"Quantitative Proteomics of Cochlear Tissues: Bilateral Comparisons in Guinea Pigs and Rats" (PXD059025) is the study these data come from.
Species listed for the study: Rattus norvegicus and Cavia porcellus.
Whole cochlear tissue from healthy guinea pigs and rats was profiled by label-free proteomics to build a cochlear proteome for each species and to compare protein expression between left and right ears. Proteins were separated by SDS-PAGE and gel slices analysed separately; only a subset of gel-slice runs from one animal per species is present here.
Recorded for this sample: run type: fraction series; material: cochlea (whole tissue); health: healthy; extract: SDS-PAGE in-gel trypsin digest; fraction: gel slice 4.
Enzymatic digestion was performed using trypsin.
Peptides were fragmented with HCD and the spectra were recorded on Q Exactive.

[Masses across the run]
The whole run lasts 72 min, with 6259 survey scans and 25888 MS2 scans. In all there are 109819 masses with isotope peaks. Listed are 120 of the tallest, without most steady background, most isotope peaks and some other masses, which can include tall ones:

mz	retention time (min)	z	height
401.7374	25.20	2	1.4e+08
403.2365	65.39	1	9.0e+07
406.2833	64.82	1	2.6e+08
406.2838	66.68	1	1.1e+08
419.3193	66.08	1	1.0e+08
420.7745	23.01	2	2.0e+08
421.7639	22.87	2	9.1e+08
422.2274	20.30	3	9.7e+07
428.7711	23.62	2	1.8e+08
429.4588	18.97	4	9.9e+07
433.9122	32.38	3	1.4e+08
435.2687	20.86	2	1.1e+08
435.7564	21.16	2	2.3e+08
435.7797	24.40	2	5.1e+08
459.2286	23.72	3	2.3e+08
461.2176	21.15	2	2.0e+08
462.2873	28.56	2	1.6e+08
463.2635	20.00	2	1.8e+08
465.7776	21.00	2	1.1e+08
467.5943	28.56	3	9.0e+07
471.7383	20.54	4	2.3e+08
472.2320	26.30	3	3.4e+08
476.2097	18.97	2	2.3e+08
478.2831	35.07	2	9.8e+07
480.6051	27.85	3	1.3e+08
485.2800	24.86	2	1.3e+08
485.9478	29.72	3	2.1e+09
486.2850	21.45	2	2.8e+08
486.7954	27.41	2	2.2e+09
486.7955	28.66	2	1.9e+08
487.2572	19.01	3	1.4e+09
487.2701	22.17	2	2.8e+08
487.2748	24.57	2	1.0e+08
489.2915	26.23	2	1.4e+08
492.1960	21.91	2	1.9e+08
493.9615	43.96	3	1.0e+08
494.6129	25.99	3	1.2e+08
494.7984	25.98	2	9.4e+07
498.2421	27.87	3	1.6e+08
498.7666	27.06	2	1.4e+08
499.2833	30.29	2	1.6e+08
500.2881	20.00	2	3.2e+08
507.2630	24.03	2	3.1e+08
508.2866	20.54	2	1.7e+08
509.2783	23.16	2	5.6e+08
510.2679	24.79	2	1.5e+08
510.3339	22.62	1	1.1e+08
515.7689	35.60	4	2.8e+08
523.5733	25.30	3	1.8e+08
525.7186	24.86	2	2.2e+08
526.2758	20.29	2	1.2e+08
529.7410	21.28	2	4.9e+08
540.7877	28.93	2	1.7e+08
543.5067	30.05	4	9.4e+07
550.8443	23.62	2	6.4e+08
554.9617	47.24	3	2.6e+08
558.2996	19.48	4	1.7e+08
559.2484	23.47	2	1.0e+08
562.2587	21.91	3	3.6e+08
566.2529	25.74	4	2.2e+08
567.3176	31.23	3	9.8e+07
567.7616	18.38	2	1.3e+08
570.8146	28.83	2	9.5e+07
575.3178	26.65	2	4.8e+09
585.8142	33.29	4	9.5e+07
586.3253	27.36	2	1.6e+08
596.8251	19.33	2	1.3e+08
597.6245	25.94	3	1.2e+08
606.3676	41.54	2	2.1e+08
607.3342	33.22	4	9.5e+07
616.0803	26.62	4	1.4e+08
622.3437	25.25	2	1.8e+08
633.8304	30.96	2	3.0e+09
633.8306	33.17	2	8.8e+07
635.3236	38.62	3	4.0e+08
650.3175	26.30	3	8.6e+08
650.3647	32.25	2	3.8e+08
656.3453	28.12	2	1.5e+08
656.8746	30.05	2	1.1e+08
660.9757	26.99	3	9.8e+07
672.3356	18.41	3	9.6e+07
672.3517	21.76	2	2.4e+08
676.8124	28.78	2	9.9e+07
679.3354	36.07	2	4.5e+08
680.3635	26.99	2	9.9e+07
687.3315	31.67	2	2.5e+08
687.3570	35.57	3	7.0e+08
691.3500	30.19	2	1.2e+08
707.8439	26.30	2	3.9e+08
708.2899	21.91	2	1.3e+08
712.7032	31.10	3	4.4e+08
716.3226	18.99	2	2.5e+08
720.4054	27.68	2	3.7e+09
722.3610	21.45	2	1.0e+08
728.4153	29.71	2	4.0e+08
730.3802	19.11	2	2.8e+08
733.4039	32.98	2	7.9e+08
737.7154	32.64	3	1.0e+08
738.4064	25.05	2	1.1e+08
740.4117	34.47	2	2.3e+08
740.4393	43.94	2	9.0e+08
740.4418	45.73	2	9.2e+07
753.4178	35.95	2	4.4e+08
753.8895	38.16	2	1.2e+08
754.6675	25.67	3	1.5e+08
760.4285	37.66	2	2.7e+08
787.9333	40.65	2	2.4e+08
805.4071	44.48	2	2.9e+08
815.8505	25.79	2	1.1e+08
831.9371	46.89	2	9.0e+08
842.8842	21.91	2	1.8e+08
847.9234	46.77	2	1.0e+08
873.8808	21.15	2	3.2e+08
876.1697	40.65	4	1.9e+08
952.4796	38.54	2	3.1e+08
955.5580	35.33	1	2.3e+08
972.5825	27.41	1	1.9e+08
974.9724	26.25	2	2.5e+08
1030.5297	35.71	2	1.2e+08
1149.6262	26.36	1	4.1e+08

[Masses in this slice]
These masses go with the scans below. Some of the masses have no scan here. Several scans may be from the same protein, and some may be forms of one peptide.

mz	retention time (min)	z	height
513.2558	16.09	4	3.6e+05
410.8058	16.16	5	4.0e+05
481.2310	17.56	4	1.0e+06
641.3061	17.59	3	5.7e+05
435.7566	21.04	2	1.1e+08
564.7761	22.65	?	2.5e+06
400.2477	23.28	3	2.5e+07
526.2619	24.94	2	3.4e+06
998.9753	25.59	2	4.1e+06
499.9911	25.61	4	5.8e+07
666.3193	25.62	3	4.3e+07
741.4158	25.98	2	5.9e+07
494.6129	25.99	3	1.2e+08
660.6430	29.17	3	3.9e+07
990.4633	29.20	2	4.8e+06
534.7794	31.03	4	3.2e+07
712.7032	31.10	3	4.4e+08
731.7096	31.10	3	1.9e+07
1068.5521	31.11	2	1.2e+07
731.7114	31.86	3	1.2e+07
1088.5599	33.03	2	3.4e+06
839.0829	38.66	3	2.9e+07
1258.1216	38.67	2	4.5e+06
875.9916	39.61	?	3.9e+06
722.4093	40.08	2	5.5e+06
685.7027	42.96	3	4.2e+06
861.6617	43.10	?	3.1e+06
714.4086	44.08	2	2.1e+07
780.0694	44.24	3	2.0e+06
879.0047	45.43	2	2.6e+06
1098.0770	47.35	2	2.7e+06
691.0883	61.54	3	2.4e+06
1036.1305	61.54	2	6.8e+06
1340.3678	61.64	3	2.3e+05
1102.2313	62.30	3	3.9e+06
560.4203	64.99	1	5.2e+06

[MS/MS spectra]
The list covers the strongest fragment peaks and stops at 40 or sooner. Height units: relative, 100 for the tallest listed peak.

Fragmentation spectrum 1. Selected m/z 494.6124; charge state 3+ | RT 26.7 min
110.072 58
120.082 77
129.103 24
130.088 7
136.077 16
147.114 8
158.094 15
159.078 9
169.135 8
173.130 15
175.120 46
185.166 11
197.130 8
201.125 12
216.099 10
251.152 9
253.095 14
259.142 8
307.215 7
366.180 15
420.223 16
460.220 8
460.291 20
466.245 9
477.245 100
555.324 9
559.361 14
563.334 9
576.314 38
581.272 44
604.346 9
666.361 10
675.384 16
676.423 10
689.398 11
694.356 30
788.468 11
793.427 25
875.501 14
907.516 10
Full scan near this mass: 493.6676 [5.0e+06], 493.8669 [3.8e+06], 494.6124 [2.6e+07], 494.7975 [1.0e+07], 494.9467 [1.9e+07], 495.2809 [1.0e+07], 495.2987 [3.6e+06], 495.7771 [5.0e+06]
Interpretation: SQIHDIVLVGGSTR
Confidence: very high
Protein: Heat shock cognate 71 kDa protein (Hspa8, P63018)
Fragment annotation:
- immonium H, 110.072
- y1-NH3, 158.094
- y1, 175.120
- b2, 216.099
- int. IH, 251.152
- int. HD, 253.095
- y2-NH3, 259.142
- int. IHD, 366.180
- y4, 420.223
- y5-NH3, 460.220
- b4, 466.245
- y5, 477.245
- y6, 576.314
- b5, 581.272
- a6, 666.361
- y7, 689.398
- b6, 694.356
- y8, 788.468
- b7, 793.427

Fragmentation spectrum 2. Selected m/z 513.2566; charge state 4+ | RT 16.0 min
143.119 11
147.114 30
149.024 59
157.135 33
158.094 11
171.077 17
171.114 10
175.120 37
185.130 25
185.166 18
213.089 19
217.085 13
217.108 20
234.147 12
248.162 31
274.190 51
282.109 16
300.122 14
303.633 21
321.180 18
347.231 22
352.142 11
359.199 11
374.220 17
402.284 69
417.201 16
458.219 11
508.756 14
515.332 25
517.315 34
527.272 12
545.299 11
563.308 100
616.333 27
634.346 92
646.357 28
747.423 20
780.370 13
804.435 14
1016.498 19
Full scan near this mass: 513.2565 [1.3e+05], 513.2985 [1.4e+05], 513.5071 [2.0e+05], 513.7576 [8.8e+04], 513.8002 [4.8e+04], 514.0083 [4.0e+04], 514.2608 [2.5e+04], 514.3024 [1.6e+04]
Interpretation: VLHAQC[+57.0215]HSTPDSAEDVRK
Confidence: high
Protein: Alpha-2-HS-glycoprotein (Ahsg, P24090)
Fragment annotation:
- y1, 147.114
- a2, 185.166
- int. PDS-H2O, 282.109
- int. PDS, 300.122
- y6++, 359.199
- y3, 402.284
- b8-H2O++, 458.219
- y9++, 508.756
- y4, 517.315
- y5, 646.357
- y7, 804.435
- y9, 1016.498

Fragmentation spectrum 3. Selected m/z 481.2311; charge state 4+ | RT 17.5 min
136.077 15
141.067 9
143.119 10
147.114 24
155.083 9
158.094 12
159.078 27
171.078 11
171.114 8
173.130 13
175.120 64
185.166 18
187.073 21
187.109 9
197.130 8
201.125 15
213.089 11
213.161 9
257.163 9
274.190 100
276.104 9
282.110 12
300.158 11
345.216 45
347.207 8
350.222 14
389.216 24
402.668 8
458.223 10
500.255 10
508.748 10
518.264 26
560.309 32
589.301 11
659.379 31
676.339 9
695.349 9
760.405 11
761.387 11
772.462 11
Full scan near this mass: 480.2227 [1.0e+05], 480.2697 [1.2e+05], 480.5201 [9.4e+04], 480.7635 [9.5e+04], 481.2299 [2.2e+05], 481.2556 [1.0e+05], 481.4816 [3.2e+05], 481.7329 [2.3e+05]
Compared with scan 2, this peptide measures about 128.10 Da lighter. Moved by the same mass: that scan's y3 to 274.190 (y2 here), y4 to 389.216 (y3 here), y5 to 518.264 (y4 here), y7 to 676.339 (y6 here).
Interpretation: VLHAQC[+57.0215]HSTPDSAEDVR
Confidence: very high
Protein: Alpha-2-HS-glycoprotein (Ahsg, P24090)
Fragment annotation:
- int. SA-H2O, 141.067
- y1-NH3, 158.094
- int. SA, 159.078
- y1, 175.120
- a2, 185.166
- int. PD, 213.089
- b2, 213.161
- y2-NH3, 257.163
- y2, 274.190
- b3, 350.222
- y3, 389.216
- b8-H2O++, 458.223
- y4-H2O, 500.255
- b9-H2O++, 508.748
- y4, 518.264
- y5, 589.301
- y6, 676.339

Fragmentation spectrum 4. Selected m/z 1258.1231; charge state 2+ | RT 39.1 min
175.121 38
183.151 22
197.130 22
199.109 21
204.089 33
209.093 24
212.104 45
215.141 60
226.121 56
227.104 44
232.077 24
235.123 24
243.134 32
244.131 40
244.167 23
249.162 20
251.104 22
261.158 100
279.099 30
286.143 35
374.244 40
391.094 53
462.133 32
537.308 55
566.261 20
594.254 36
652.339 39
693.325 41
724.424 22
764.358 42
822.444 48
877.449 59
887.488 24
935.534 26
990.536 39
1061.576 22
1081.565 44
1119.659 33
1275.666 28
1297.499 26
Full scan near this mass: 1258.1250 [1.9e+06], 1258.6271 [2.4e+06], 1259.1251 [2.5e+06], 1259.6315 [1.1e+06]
Interpretation: ELAC[+57.0215]DDPETEHVALIAVDYLNK
Confidence: high
Protein: Alpha-2-HS-glycoprotein (Ahsg, P24090)
Fragment annotation:
- a2, 215.141
- b2, 243.134
- y2-NH3, 244.131
- y2, 261.158
- int. AVD, 286.143
- y3, 374.244
- int. C[+57.0215]DD, 391.094
- int. AC[+57.0215]DD, 462.133
- y4, 537.308
- int. PETEH, 594.254
- y5, 652.339
- int. PETEHV, 693.325
- y7, 822.444
- y8, 935.534
- y10, 1119.659
- b11, 1297.499

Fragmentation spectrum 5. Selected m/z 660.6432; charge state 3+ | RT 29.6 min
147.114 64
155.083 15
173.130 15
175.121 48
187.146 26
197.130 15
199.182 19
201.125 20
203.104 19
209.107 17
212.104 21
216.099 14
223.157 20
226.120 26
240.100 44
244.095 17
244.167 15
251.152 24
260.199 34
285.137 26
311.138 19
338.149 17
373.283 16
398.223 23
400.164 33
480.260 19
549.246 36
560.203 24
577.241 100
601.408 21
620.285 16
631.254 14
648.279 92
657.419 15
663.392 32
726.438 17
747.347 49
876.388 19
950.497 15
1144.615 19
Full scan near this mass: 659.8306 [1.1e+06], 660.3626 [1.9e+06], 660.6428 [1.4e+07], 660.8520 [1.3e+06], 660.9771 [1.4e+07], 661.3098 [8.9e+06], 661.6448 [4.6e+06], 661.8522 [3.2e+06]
Interpretation: [-17.0265]-QQAEHAVEGDC[+57.0215]DFHILK
Confidence: very high
Protein: Alpha-2-HS-glycoprotein (Ahsg, P24090)
Fragment annotation:
- y1, 147.114
- y3++, 187.146
- int. HA, 209.107
- a2, 212.104
- int. HI-CO, 223.157
- b2, 240.100
- int. HI, 251.152
- y2, 260.199
- int. FH, 285.137
- b3, 311.138
- int. AEH, 338.149
- y3, 373.283
- int. FHI, 398.223
- int. DFH, 400.164
- a5, 549.246
- b5, 577.241
- a6, 620.285
- b6-NH3, 631.254
- b6, 648.279
- y5, 657.419
- b7, 747.347
- b8, 876.388

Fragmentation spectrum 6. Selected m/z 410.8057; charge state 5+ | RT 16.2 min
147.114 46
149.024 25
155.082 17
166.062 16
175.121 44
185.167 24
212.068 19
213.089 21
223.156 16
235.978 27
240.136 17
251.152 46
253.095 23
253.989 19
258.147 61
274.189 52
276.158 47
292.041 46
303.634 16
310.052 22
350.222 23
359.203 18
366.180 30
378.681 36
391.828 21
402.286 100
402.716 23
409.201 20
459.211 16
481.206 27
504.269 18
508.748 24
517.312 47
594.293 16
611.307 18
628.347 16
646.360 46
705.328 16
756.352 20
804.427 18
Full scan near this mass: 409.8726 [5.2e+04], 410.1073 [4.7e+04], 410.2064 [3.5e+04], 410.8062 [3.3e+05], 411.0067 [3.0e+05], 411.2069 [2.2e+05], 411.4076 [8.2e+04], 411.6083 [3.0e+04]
The same neutral mass as scan 2, in a different charge state and at about the same time. Shared peaks include that scan's y1, y3, y4, y5, y6++ and y7.
Interpretation: VLHAQC[+57.0215]HSTPDSAEDVRK
Confidence: high
Protein: Alpha-2-HS-glycoprotein (Ahsg, P24090)
Fragment annotation:
- y1, 147.114
- a2, 185.167
- b3, 350.222
- y6++, 359.203
- y3, 402.286
- y7++, 402.716
- y4, 517.312
- y11-NH3++, 594.293
- y5-H2O, 628.347
- y5, 646.360
- y7, 804.427

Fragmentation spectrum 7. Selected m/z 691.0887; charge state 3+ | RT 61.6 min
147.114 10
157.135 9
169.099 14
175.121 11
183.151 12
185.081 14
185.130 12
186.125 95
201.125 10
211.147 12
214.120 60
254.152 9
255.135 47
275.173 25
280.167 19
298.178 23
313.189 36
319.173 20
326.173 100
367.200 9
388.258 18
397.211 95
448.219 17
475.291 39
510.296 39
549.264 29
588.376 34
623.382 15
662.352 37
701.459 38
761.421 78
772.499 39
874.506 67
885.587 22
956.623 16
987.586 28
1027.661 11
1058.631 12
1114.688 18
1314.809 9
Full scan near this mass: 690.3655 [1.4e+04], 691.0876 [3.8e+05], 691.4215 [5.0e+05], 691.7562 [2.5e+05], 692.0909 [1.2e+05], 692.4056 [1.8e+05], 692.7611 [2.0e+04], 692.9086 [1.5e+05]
Interpretation: NVVFSPLSISAALAILSLGAK
Confidence: very high
Protein: Serine protease inhibitor A3K (Serpina3k, P05545)
Fragment annotation:
- y1, 147.114
- a2, 186.125
- y2-NH3, 201.125
- b2, 214.120
- y3, 275.173
- int. SPL-H2O, 280.167
- int. SPL, 298.178
- b3, 313.189
- y4, 388.258
- y5, 475.291
- y6, 588.376
- y7, 701.459
- y8, 772.499
- y9, 885.587
- y10, 956.623
- y11, 1027.661
- y12, 1114.688
- y14, 1314.809

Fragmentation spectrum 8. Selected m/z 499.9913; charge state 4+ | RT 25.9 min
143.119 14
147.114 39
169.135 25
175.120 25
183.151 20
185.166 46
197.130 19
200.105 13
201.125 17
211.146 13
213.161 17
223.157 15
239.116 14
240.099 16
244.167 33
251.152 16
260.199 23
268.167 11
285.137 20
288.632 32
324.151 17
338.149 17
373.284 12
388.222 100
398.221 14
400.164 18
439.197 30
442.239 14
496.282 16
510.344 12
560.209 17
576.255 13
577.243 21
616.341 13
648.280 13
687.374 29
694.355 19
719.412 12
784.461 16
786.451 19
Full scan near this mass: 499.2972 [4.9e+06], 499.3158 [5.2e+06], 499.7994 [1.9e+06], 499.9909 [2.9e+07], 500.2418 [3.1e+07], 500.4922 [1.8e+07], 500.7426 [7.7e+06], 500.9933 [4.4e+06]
Relative to scan 5, this peptide measures about 17.03 Da heavier. Recurring here: scan 5's y1, y2 and y3.
Interpretation: QQAEHAVEGDC[+57.0215]DFHILK
Confidence: high
Protein: Alpha-2-HS-glycoprotein (Ahsg, P24090)
Fragment annotation:
- y1, 147.114
- b2-H2O, 239.116
- b2-NH3, 240.099
- y2, 260.199
- b5-H2O++, 288.632
- b6-H2O++, 324.151
- int. AEH, 338.149
- y3, 373.284
- int. FHI, 398.221
- int. DFH, 400.164
- b4-H2O, 439.197
- y4, 510.344
- b5-H2O, 576.255
- b5-NH3, 577.243
- b6-NH3, 648.280

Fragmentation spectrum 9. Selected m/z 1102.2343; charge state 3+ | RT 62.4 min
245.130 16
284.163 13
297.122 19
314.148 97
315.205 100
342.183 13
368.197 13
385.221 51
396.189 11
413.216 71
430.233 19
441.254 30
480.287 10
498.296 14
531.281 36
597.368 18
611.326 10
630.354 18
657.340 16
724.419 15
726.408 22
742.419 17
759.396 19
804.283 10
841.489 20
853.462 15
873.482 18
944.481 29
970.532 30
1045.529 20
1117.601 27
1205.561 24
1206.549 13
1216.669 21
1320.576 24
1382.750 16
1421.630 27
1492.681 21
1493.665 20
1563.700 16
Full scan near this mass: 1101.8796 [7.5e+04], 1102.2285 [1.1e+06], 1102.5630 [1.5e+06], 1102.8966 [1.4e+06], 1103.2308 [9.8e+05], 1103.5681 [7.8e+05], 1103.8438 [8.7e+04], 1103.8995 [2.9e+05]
Interpretation: AQNVPFPVSTLVEFVIAATDC[+57.0215]TGQEVTDPAK
Confidence: very high
Protein: Alpha-2-HS-glycoprotein (Ahsg, P24090)
Fragment annotation:
- int. PF, 245.130
- int. PVS, 284.163
- b3-NH3, 297.122
- b3, 314.148
- y3, 315.205
- int. QNV, 342.183
- a4, 385.221
- b4-NH3, 396.189
- b4, 413.216
- y4, 430.233
- int. VPFP, 441.254
- int. PVSTL, 498.296
- y5, 531.281
- int. PVSTLV, 597.368
- y6, 630.354
- b6, 657.340
- y7, 759.396
- b8, 853.462
- y9, 944.481
- y10, 1045.529
- y11, 1205.561
- y12, 1320.576
- b13, 1382.750
- y13, 1421.630
- y14, 1492.681
- y15, 1563.700

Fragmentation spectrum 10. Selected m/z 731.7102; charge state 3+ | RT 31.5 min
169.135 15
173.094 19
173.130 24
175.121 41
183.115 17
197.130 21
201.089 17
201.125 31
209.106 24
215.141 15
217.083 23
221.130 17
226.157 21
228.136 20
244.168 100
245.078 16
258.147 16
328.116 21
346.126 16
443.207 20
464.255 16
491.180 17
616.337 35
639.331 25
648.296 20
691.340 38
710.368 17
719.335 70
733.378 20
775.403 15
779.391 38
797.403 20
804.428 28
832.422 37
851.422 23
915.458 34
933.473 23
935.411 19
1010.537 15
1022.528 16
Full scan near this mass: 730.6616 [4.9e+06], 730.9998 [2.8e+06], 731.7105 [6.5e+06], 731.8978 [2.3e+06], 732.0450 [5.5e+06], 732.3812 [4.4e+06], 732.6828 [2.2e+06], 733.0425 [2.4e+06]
Interpretation: HAFSPVASVESASGEVLH[+57.0215]SPK
Confidence: very low
Alternatives: HAFSPVASVESASGE[+57.0215]VLHSPK (very low)
Protein: Alpha-2-HS-glycoprotein (Ahsg, P24090), if the peptide is right
Fragment annotation under the best match:
- b2, 209.106
- y2-H2O, 226.157
- y2, 244.168
- int. VAS, 258.147
- b4, 443.207
- b6, 639.331
- b7, 710.368
- y14-H2O++, 733.378
- b8-H2O, 779.391
- b8, 797.403
- y9, 1010.537

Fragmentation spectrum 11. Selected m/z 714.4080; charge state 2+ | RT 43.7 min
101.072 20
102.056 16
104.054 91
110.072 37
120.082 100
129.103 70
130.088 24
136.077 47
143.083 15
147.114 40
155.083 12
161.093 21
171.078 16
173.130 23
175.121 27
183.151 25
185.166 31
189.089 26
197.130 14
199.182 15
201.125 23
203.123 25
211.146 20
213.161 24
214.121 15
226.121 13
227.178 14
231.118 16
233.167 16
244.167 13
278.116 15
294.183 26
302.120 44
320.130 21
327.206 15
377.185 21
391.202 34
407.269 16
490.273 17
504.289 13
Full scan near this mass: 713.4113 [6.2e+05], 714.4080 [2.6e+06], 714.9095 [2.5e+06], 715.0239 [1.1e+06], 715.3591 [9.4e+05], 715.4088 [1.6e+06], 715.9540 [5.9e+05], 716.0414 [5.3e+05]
Interpretation: TSMVLVNYLLFK
Confidence: high
Protein: Serine protease inhibitor A3K (Serpina3k, P05545) (or a close relative)
Fragment annotation:
- immonium M, 104.054
- immonium F, 120.082
- y1-H2O, 129.103
- y1-NH3, 130.088
- immonium Y, 136.077
- y1, 147.114
- a2, 161.093
- b2-H2O, 171.078
- int. VL-CO, 185.166
- b2, 189.089
- int. LL-CO, 199.182
- int. MV-CO, 203.123
- int. VL, 213.161
- int. VN, 214.121
- int. LL, 227.178
- int. MV, 231.118
- int. NY, 278.116
- y2, 294.183
- b3-H2O, 302.120
- b3, 320.130
- int. LVN, 327.206
- int. VNY, 377.185
- int. NYL, 391.202
- y3, 407.269
- int. LVNY, 490.273
- int. NYLL, 504.289

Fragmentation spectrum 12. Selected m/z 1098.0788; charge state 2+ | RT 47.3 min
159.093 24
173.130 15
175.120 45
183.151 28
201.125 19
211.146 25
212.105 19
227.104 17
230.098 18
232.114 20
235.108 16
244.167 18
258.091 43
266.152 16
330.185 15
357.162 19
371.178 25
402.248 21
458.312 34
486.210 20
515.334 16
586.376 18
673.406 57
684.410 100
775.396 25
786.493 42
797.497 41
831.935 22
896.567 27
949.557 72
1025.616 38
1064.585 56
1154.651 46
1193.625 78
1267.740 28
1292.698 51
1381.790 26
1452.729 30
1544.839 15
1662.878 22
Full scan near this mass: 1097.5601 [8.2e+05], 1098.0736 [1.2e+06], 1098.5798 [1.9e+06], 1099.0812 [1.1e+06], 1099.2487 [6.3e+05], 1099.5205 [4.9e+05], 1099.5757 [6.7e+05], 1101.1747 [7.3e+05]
Interpretation: FSISTDYNLEEVLPELGIR
Confidence: very high
Protein: Serine protease inhibitor A3K (Serpina3k, P05545)
Fragment annotation:
- y1, 175.120
- b2, 235.108
- b3-H2O, 330.185
- y4, 458.312
- y6, 684.410
- y7, 797.497
- y8, 896.567
- y9, 1025.616
- y10, 1154.651
- y11, 1267.740
- y12, 1381.790
- y13, 1544.839

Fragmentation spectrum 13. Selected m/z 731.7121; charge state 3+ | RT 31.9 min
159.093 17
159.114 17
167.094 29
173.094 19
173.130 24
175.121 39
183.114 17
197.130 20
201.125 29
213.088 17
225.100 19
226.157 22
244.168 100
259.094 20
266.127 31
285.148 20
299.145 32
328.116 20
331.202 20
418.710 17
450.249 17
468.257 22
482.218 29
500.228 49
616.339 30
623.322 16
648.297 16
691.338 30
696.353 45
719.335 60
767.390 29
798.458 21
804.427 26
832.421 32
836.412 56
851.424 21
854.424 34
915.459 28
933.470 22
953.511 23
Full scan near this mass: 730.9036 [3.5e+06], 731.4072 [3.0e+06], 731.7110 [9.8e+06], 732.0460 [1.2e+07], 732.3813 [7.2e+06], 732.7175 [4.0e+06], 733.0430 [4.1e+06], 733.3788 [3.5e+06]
Interpretation: [+57.0215]-HAFSPVASVESASGEVLHSPK
Confidence: low
Alternatives: H[+57.0215]AFSPVASVESASGEVLHSPK (very low)
Protein: Alpha-2-HS-glycoprotein (Ahsg, P24090), if the peptide is right
Fragment annotation under the best match:
- a1, 167.094
- int. PV, 197.130
- int. HS, 225.100
- y2-H2O, 226.157
- y2, 244.168
- b2, 266.127
- b5++, 299.145
- y3, 331.202
- b8-H2O++, 418.710
- y4-H2O, 450.249
- y4, 468.257
- b4-H2O, 482.218
- b4, 500.228
- b6, 696.353
- b7, 767.390
- b8-H2O, 836.412
- b8, 854.424
- y9, 953.511

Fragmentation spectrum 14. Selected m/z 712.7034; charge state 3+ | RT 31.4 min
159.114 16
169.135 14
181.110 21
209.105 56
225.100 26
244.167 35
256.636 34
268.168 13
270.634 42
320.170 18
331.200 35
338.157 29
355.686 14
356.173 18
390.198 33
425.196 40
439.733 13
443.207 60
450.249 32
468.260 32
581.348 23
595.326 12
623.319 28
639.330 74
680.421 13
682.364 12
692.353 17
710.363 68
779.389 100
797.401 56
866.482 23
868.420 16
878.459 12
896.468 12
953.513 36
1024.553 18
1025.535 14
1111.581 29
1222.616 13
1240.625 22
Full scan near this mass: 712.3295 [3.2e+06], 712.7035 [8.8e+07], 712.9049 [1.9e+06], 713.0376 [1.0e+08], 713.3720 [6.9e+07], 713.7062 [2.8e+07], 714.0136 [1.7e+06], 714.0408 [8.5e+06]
Interpretation: HAFSPVASVESASGEVLHSPK
Confidence: very high
Protein: Alpha-2-HS-glycoprotein (Ahsg, P24090)
Fragment annotation:
- a2, 181.110
- b2, 209.105
- int. HS, 225.100
- y2, 244.167
- int. PVA, 268.168
- b5++, 270.634
- b6++, 320.170
- y3, 331.200
- b7++, 355.686
- b3, 356.173
- b8-H2O++, 390.198
- b4-H2O, 425.196
- b9-H2O++, 439.733
- b4, 443.207
- y4-H2O, 450.249
- y4, 468.260
- y5, 581.348
- b6, 639.330
- y6, 680.421
- b7-H2O, 692.353
- b7, 710.363
- b8-H2O, 779.389
- b8, 797.401
- y8, 866.482
- b9-H2O, 878.459
- b9, 896.468
- y9, 953.513
- y10, 1024.553
- y11, 1111.581
- y12-H2O, 1222.616
- y12, 1240.625

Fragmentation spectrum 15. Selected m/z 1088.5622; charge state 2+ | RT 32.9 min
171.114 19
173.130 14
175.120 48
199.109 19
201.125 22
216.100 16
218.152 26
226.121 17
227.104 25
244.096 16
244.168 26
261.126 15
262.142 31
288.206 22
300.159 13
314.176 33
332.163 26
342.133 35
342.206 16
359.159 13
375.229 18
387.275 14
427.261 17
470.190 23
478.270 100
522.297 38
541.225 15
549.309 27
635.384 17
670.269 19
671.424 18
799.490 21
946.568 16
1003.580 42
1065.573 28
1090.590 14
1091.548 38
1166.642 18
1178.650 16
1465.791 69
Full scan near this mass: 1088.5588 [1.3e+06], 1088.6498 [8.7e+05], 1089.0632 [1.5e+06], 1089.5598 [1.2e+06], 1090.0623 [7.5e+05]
Interpretation: LSQPEDQAEINTGSALFIDK
Confidence: high
Protein: Serine protease inhibitor A3K (Serpina3k, P05545)
Fragment annotation:
- a2, 173.130
- b2, 201.125
- y2, 262.142
- y3, 375.229
- y4, 522.297
- y5, 635.384
- y10, 1065.573
- y11, 1178.650

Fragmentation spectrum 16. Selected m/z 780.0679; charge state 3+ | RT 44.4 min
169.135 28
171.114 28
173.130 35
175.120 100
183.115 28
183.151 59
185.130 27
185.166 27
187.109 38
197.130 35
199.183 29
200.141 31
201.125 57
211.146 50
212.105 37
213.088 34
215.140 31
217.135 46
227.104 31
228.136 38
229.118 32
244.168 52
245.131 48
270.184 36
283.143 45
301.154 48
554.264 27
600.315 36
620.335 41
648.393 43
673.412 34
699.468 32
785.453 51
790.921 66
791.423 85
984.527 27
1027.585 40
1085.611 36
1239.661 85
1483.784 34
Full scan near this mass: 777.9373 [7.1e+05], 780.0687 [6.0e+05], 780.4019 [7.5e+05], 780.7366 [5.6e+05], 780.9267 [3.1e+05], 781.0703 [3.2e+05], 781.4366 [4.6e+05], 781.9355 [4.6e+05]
Interpretation: NSVFFYPPFPDEIHGVFAVR
Confidence: high
Protein: Arylsulfatase A (Arsa, F7FF93)
Fragment annotation:
- y1, 175.120
- b3-H2O, 283.143
- b3, 301.154
- int. PPFPD, 554.264
- y11++, 620.335
- y6, 648.393
- y7, 785.453
- y14++, 790.921
- y14++ isotope, 791.423
- y9, 1027.585
- y11, 1239.661
- y13, 1483.784

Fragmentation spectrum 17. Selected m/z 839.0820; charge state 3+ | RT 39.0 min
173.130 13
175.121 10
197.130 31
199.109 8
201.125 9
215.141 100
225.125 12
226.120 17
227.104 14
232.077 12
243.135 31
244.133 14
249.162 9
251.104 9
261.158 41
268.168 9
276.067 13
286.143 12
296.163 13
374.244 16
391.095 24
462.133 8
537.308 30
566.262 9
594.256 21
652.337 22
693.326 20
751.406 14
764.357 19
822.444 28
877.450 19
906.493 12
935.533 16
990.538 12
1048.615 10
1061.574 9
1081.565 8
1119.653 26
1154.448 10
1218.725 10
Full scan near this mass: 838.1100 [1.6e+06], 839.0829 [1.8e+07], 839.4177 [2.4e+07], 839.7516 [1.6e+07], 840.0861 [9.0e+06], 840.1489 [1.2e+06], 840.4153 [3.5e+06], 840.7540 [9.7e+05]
Same neutral mass as scan 4, at another charge and at about the same time. The peaks in common include scan 4's b2, y2, y3, y4, y5, y7, y8 and y10.
Interpretation: ELAC[+57.0215]DDPETEHVALIAVDYLNK
Confidence: very high
Protein: Alpha-2-HS-glycoprotein (Ahsg, P24090)
Fragment annotation:
- int. PE-CO, 199.109
- a2, 215.141
- b2-H2O, 225.125
- int. PE, 227.104
- int. AC[+57.0215], 232.077
- b2, 243.135
- y2-NH3, 244.133
- y2, 261.158
- int. C[+57.0215]D, 276.067
- int. AVD, 286.143
- b3-H2O, 296.163
- y3, 374.244
- int. C[+57.0215]DD, 391.095
- int. AC[+57.0215]DD, 462.133
- y4, 537.308
- int. PETEH, 594.256
- y5, 652.337
- int. PETEHV, 693.326
- y6, 751.406
- y7, 822.444
- y16++, 906.493
- y8, 935.533
- y9, 1048.615
- y10, 1119.653
- y11, 1218.725

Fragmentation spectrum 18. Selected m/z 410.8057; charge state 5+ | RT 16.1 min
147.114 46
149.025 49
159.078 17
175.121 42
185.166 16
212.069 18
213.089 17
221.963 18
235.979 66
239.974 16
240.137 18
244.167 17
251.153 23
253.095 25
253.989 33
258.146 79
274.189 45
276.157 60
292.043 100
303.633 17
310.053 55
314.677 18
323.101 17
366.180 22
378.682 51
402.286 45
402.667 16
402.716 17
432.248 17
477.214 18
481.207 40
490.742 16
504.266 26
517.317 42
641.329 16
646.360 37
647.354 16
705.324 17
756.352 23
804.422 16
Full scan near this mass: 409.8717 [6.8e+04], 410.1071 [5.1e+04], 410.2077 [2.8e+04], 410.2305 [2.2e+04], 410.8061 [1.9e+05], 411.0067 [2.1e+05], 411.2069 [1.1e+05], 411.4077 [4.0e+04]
Same precursor as scan 6 and at about the same time. Shared peaks include scan 6's y1, y3, y4, y5, y7 and y7++.
Interpretation: VLHAQC[+57.0215]HSTPDSAEDVRK
Confidence: high
Protein: Alpha-2-HS-glycoprotein (Ahsg, P24090)
Fragment annotation:
- y1, 147.114
- a2, 185.166
- y5-H2O++, 314.677
- y3, 402.286
- y7++, 402.716
- y4, 517.317
- y5, 646.360
- y7, 804.422

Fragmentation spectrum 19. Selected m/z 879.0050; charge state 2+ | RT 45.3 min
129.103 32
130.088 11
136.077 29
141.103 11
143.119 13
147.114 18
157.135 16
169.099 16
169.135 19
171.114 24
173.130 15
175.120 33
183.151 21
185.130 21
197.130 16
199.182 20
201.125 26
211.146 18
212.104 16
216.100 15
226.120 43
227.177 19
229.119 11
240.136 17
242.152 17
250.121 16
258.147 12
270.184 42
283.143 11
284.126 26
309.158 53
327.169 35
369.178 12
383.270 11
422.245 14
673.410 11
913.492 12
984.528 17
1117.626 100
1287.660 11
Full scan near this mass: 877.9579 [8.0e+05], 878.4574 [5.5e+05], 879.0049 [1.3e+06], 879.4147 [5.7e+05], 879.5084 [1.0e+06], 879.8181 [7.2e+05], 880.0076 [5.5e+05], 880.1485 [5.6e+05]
Interpretation: unknown

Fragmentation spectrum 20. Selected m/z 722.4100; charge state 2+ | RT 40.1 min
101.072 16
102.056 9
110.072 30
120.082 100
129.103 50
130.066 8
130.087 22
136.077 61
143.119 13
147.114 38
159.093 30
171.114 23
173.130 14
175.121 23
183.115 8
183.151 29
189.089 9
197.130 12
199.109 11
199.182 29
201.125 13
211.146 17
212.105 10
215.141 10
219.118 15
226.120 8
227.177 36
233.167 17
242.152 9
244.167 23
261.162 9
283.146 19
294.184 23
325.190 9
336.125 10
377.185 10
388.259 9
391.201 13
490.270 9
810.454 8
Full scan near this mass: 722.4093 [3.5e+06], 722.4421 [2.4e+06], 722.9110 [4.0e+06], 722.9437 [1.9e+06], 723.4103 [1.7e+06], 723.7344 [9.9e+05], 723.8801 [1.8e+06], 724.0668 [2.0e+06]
Relative to scan 11, this peptide measures about 16.00 Da heavier. Recurring here: scan 11's b2, y1 and y2. Moved by the same mass: scan 11's b3 to 336.125.
Interpretation: TSM[+15.9949]VLVNYLLFK
Confidence: high
Protein: Serine protease inhibitor A3K (Serpina3k, P05545) (or a close relative)
Fragment annotation:
- immonium F, 120.082
- y1-H2O, 129.103
- y1-NH3, 130.087
- immonium Y, 136.077
- y1, 147.114
- b2, 189.089
- y2, 294.184
- b3, 336.125
- int. VNY, 377.185
- int. NYL, 391.201
- int. LVNY, 490.270

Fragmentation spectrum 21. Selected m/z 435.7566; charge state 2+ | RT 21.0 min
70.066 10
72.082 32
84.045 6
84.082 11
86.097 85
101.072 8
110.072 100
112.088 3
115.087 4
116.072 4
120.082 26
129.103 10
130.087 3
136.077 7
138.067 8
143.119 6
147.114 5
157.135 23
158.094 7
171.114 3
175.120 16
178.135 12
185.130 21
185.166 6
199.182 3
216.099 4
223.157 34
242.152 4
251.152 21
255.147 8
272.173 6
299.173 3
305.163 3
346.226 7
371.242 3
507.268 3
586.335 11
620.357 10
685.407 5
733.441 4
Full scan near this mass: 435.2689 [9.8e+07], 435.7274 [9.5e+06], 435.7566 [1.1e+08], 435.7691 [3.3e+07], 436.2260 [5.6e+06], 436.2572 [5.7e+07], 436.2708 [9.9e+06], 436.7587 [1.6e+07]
Interpretation: HLLQGFR
Confidence: very high
Protein: Alpha-2-HS-glycoprotein (Ahsg, P24090)
Fragment annotation:
- immonium Q-NH3, 84.045
- immonium L/I, 86.097
- immonium Q, 101.072
- immonium H, 110.072
- immonium R-NH3, 112.088
- immonium F, 120.082
- y1-NH3, 158.094
- y1, 175.120
- a2, 223.157
- int. LQ, 242.152
- b2, 251.152
- int. LQG, 299.173
- y2-NH3, 305.163
- b3-H2O, 346.226
- y4, 507.268
- y5, 620.357
- y6, 733.441

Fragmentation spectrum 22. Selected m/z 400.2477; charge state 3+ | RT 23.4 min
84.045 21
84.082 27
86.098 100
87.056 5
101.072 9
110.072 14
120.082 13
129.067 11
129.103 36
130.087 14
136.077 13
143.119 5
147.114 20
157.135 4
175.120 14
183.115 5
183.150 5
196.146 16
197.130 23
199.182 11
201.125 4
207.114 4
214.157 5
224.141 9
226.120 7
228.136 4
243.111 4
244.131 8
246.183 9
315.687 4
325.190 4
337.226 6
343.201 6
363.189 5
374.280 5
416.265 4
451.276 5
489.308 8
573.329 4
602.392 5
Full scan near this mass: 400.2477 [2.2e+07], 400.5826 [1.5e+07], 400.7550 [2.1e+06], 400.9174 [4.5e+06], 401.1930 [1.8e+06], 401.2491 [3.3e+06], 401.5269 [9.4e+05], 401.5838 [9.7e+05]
Interpretation: QILNQIDKVK
Confidence: very high
Protein: Alpha-2-HS-glycoprotein (Ahsg, P24090)
Fragment annotation:
- immonium Q-NH3, 84.045
- immonium K-NH3, 84.082
- immonium L/I, 86.098
- immonium N, 87.056
- a1, 101.072
- y1-H2O, 129.103
- y1-NH3, 130.087
- y1, 147.114
- a2, 214.157
- b2-H2O, 224.141
- int. LN, 228.136
- int. NQ, 243.111
- int. DK, 244.131
- y2, 246.183
- b3-H2O, 337.226
- int. DKV, 343.201
- y3, 374.280
- y4, 489.308
- y5, 602.392

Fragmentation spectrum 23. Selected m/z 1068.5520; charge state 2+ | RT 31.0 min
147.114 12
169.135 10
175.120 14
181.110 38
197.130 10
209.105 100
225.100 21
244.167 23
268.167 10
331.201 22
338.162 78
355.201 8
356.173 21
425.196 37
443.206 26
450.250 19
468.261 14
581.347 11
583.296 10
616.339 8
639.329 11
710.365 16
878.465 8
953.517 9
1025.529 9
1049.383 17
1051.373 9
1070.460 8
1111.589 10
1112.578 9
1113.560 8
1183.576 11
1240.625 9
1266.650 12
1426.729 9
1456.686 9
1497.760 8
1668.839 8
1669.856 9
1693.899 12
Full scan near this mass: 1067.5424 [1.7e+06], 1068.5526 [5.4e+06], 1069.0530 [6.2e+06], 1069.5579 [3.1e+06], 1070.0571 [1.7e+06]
The same neutral mass as scan 14, in a different charge state and at about the same time. Shared peaks include scan 14's b7, y2, y3, y4, y5, y9, y11 and y12.
Interpretation: HAFSPVASVESASGEVLHSPK
Confidence: very high
Protein: Alpha-2-HS-glycoprotein (Ahsg, P24090)
Fragment annotation:
- y1, 147.114
- int. PV-CO, 169.135
- a2, 181.110
- int. PV, 197.130
- b2, 209.105
- int. HS, 225.100
- y2, 244.167
- int. PVA, 268.167
- y3, 331.201
- b3-H2O, 338.162
- int. SPVA, 355.201
- b3, 356.173
- b4-H2O, 425.196
- b4, 443.206
- y4-H2O, 450.250
- y4, 468.261
- y5, 581.347
- b12-H2O++, 583.296
- b6, 639.329
- b7, 710.365
- b9-H2O, 878.465
- y9, 953.517
- y11, 1111.589
- b12, 1183.576
- y12, 1240.625
- y14, 1426.729
- b15, 1456.686
- y15, 1497.760
- b17, 1668.839
- b17 isotope, 1669.856
- y17, 1693.899

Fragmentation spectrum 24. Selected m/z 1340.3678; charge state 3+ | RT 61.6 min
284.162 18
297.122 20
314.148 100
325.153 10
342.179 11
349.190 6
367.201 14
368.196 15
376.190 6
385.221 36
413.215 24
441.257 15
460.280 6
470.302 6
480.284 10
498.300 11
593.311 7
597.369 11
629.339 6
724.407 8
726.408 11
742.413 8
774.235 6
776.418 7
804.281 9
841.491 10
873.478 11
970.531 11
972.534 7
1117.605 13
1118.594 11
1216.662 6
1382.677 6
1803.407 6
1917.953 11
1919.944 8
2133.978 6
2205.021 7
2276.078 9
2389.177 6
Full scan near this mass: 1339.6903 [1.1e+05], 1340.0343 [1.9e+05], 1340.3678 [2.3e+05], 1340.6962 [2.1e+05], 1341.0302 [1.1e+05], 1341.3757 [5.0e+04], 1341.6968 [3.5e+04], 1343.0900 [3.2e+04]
Against scan 9, this peptide measures about 714.40 Da heavier. Recurring here: that scan's b3 and b4. Moved by the same mass: scan 9's y11 to 1919.944 (y18 here).
Interpretation: AQNVPFPVSTLVEFVIAATDCTGQEVTDPAKCNLLAEK
Confidence: low
Protein: Alpha-2-HS-glycoprotein (Ahsg, P24090), if the peptide is right
Fragment annotation:
- int. PVS, 284.162
- b3-NH3, 297.122
- b3, 314.148
- int. QNV, 342.179
- a4, 385.221
- b4, 413.215
- y4, 460.280
- y9-NH3, 972.534
- y18, 1919.944

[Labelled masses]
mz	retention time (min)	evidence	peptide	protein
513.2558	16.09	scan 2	VLHAQC[+57.0215]HSTPDSAEDVRK	Ahsg
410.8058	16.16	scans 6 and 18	VLHAQC[+57.0215]HSTPDSAEDVRK	Ahsg
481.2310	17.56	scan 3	VLHAQC[+57.0215]HSTPDSAEDVR	Ahsg
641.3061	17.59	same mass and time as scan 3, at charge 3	VLHAQC[+57.0215]HSTPDSAEDVR	Ahsg
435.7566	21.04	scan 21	HLLQGFR	Ahsg
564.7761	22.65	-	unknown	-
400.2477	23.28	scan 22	QILNQIDKVK	Ahsg
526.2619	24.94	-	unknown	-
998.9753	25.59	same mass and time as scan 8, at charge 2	QQAEHAVEGDC[+57.0215]DFHILK	Ahsg
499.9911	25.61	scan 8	QQAEHAVEGDC[+57.0215]DFHILK	Ahsg
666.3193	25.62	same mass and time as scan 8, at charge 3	QQAEHAVEGDC[+57.0215]DFHILK	Ahsg
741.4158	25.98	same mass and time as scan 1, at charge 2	SQIHDIVLVGGSTR	Hspa8
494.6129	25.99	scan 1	SQIHDIVLVGGSTR	Hspa8
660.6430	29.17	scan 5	[-17.0265]-QQAEHAVEGDC[+57.0215]DFHILK	Ahsg
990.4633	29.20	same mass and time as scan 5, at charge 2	[-17.0265]-QQAEHAVEGDC[+57.0215]DFHILK	Ahsg
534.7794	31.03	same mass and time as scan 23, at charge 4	HAFSPVASVESASGEVLHSPK	Ahsg
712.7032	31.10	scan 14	HAFSPVASVESASGEVLHSPK	Ahsg
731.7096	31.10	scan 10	HAFSPVASVESASGEVLH[+57.0215]SPK (only a guess)	Ahsg, if the peptide is right
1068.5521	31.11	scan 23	HAFSPVASVESASGEVLHSPK	Ahsg
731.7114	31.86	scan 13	[+57.0215]-HAFSPVASVESASGEVLHSPK (uncertain)	Ahsg, if the peptide is right
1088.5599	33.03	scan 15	LSQPEDQAEINTGSALFIDK	Serpina3k
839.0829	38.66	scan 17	ELAC[+57.0215]DDPETEHVALIAVDYLNK	Ahsg
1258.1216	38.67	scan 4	ELAC[+57.0215]DDPETEHVALIAVDYLNK	Ahsg
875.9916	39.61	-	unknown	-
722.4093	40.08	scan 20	TSM[+15.9949]VLVNYLLFK	Serpina3k (or a close relative)
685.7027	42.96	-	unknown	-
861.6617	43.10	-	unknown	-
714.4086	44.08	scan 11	TSMVLVNYLLFK	Serpina3k (or a close relative)
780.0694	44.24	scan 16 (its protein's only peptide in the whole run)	NSVFFYPPFPDEIHGVFAVR	Arsa (rests on one peptide)
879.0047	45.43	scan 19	unknown	-
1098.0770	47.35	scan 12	FSISTDYNLEEVLPELGIR	Serpina3k
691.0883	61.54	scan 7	NVVFSPLSISAALAILSLGAK	Serpina3k
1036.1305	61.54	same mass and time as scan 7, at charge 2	NVVFSPLSISAALAILSLGAK	Serpina3k
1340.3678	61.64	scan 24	AQNVPFPVSTLVEFVIAATDCTGQEVTDPAKCNLLAEK (uncertain)	Ahsg, if the peptide is right
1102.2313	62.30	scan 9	AQNVPFPVSTLVEFVIAATDC[+57.0215]TGQEVTDPAK	Ahsg
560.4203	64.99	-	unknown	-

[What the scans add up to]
- Scans 2, 3, 4, 5, 6, 8, 9, 14, 17, 18, 21, 22 and 23: 8 peptides of Alpha-2-HS-glycoprotein (Ahsg, P24090). These scans cover residues 29-67, 104-120, 127-144, 188-218 and 306-326 of its 352 residues. Scans 10, 13 and 24 may belong here too.
- Scans 7, 11, 12, 15 and 20: 4 peptides of Serine protease inhibitor A3K (Serpina3k, P05545). These scans cover residues 68-88, 122-141, 199-210 and 312-330 of its 416 residues. 1 of the peptides could also come from a close relative.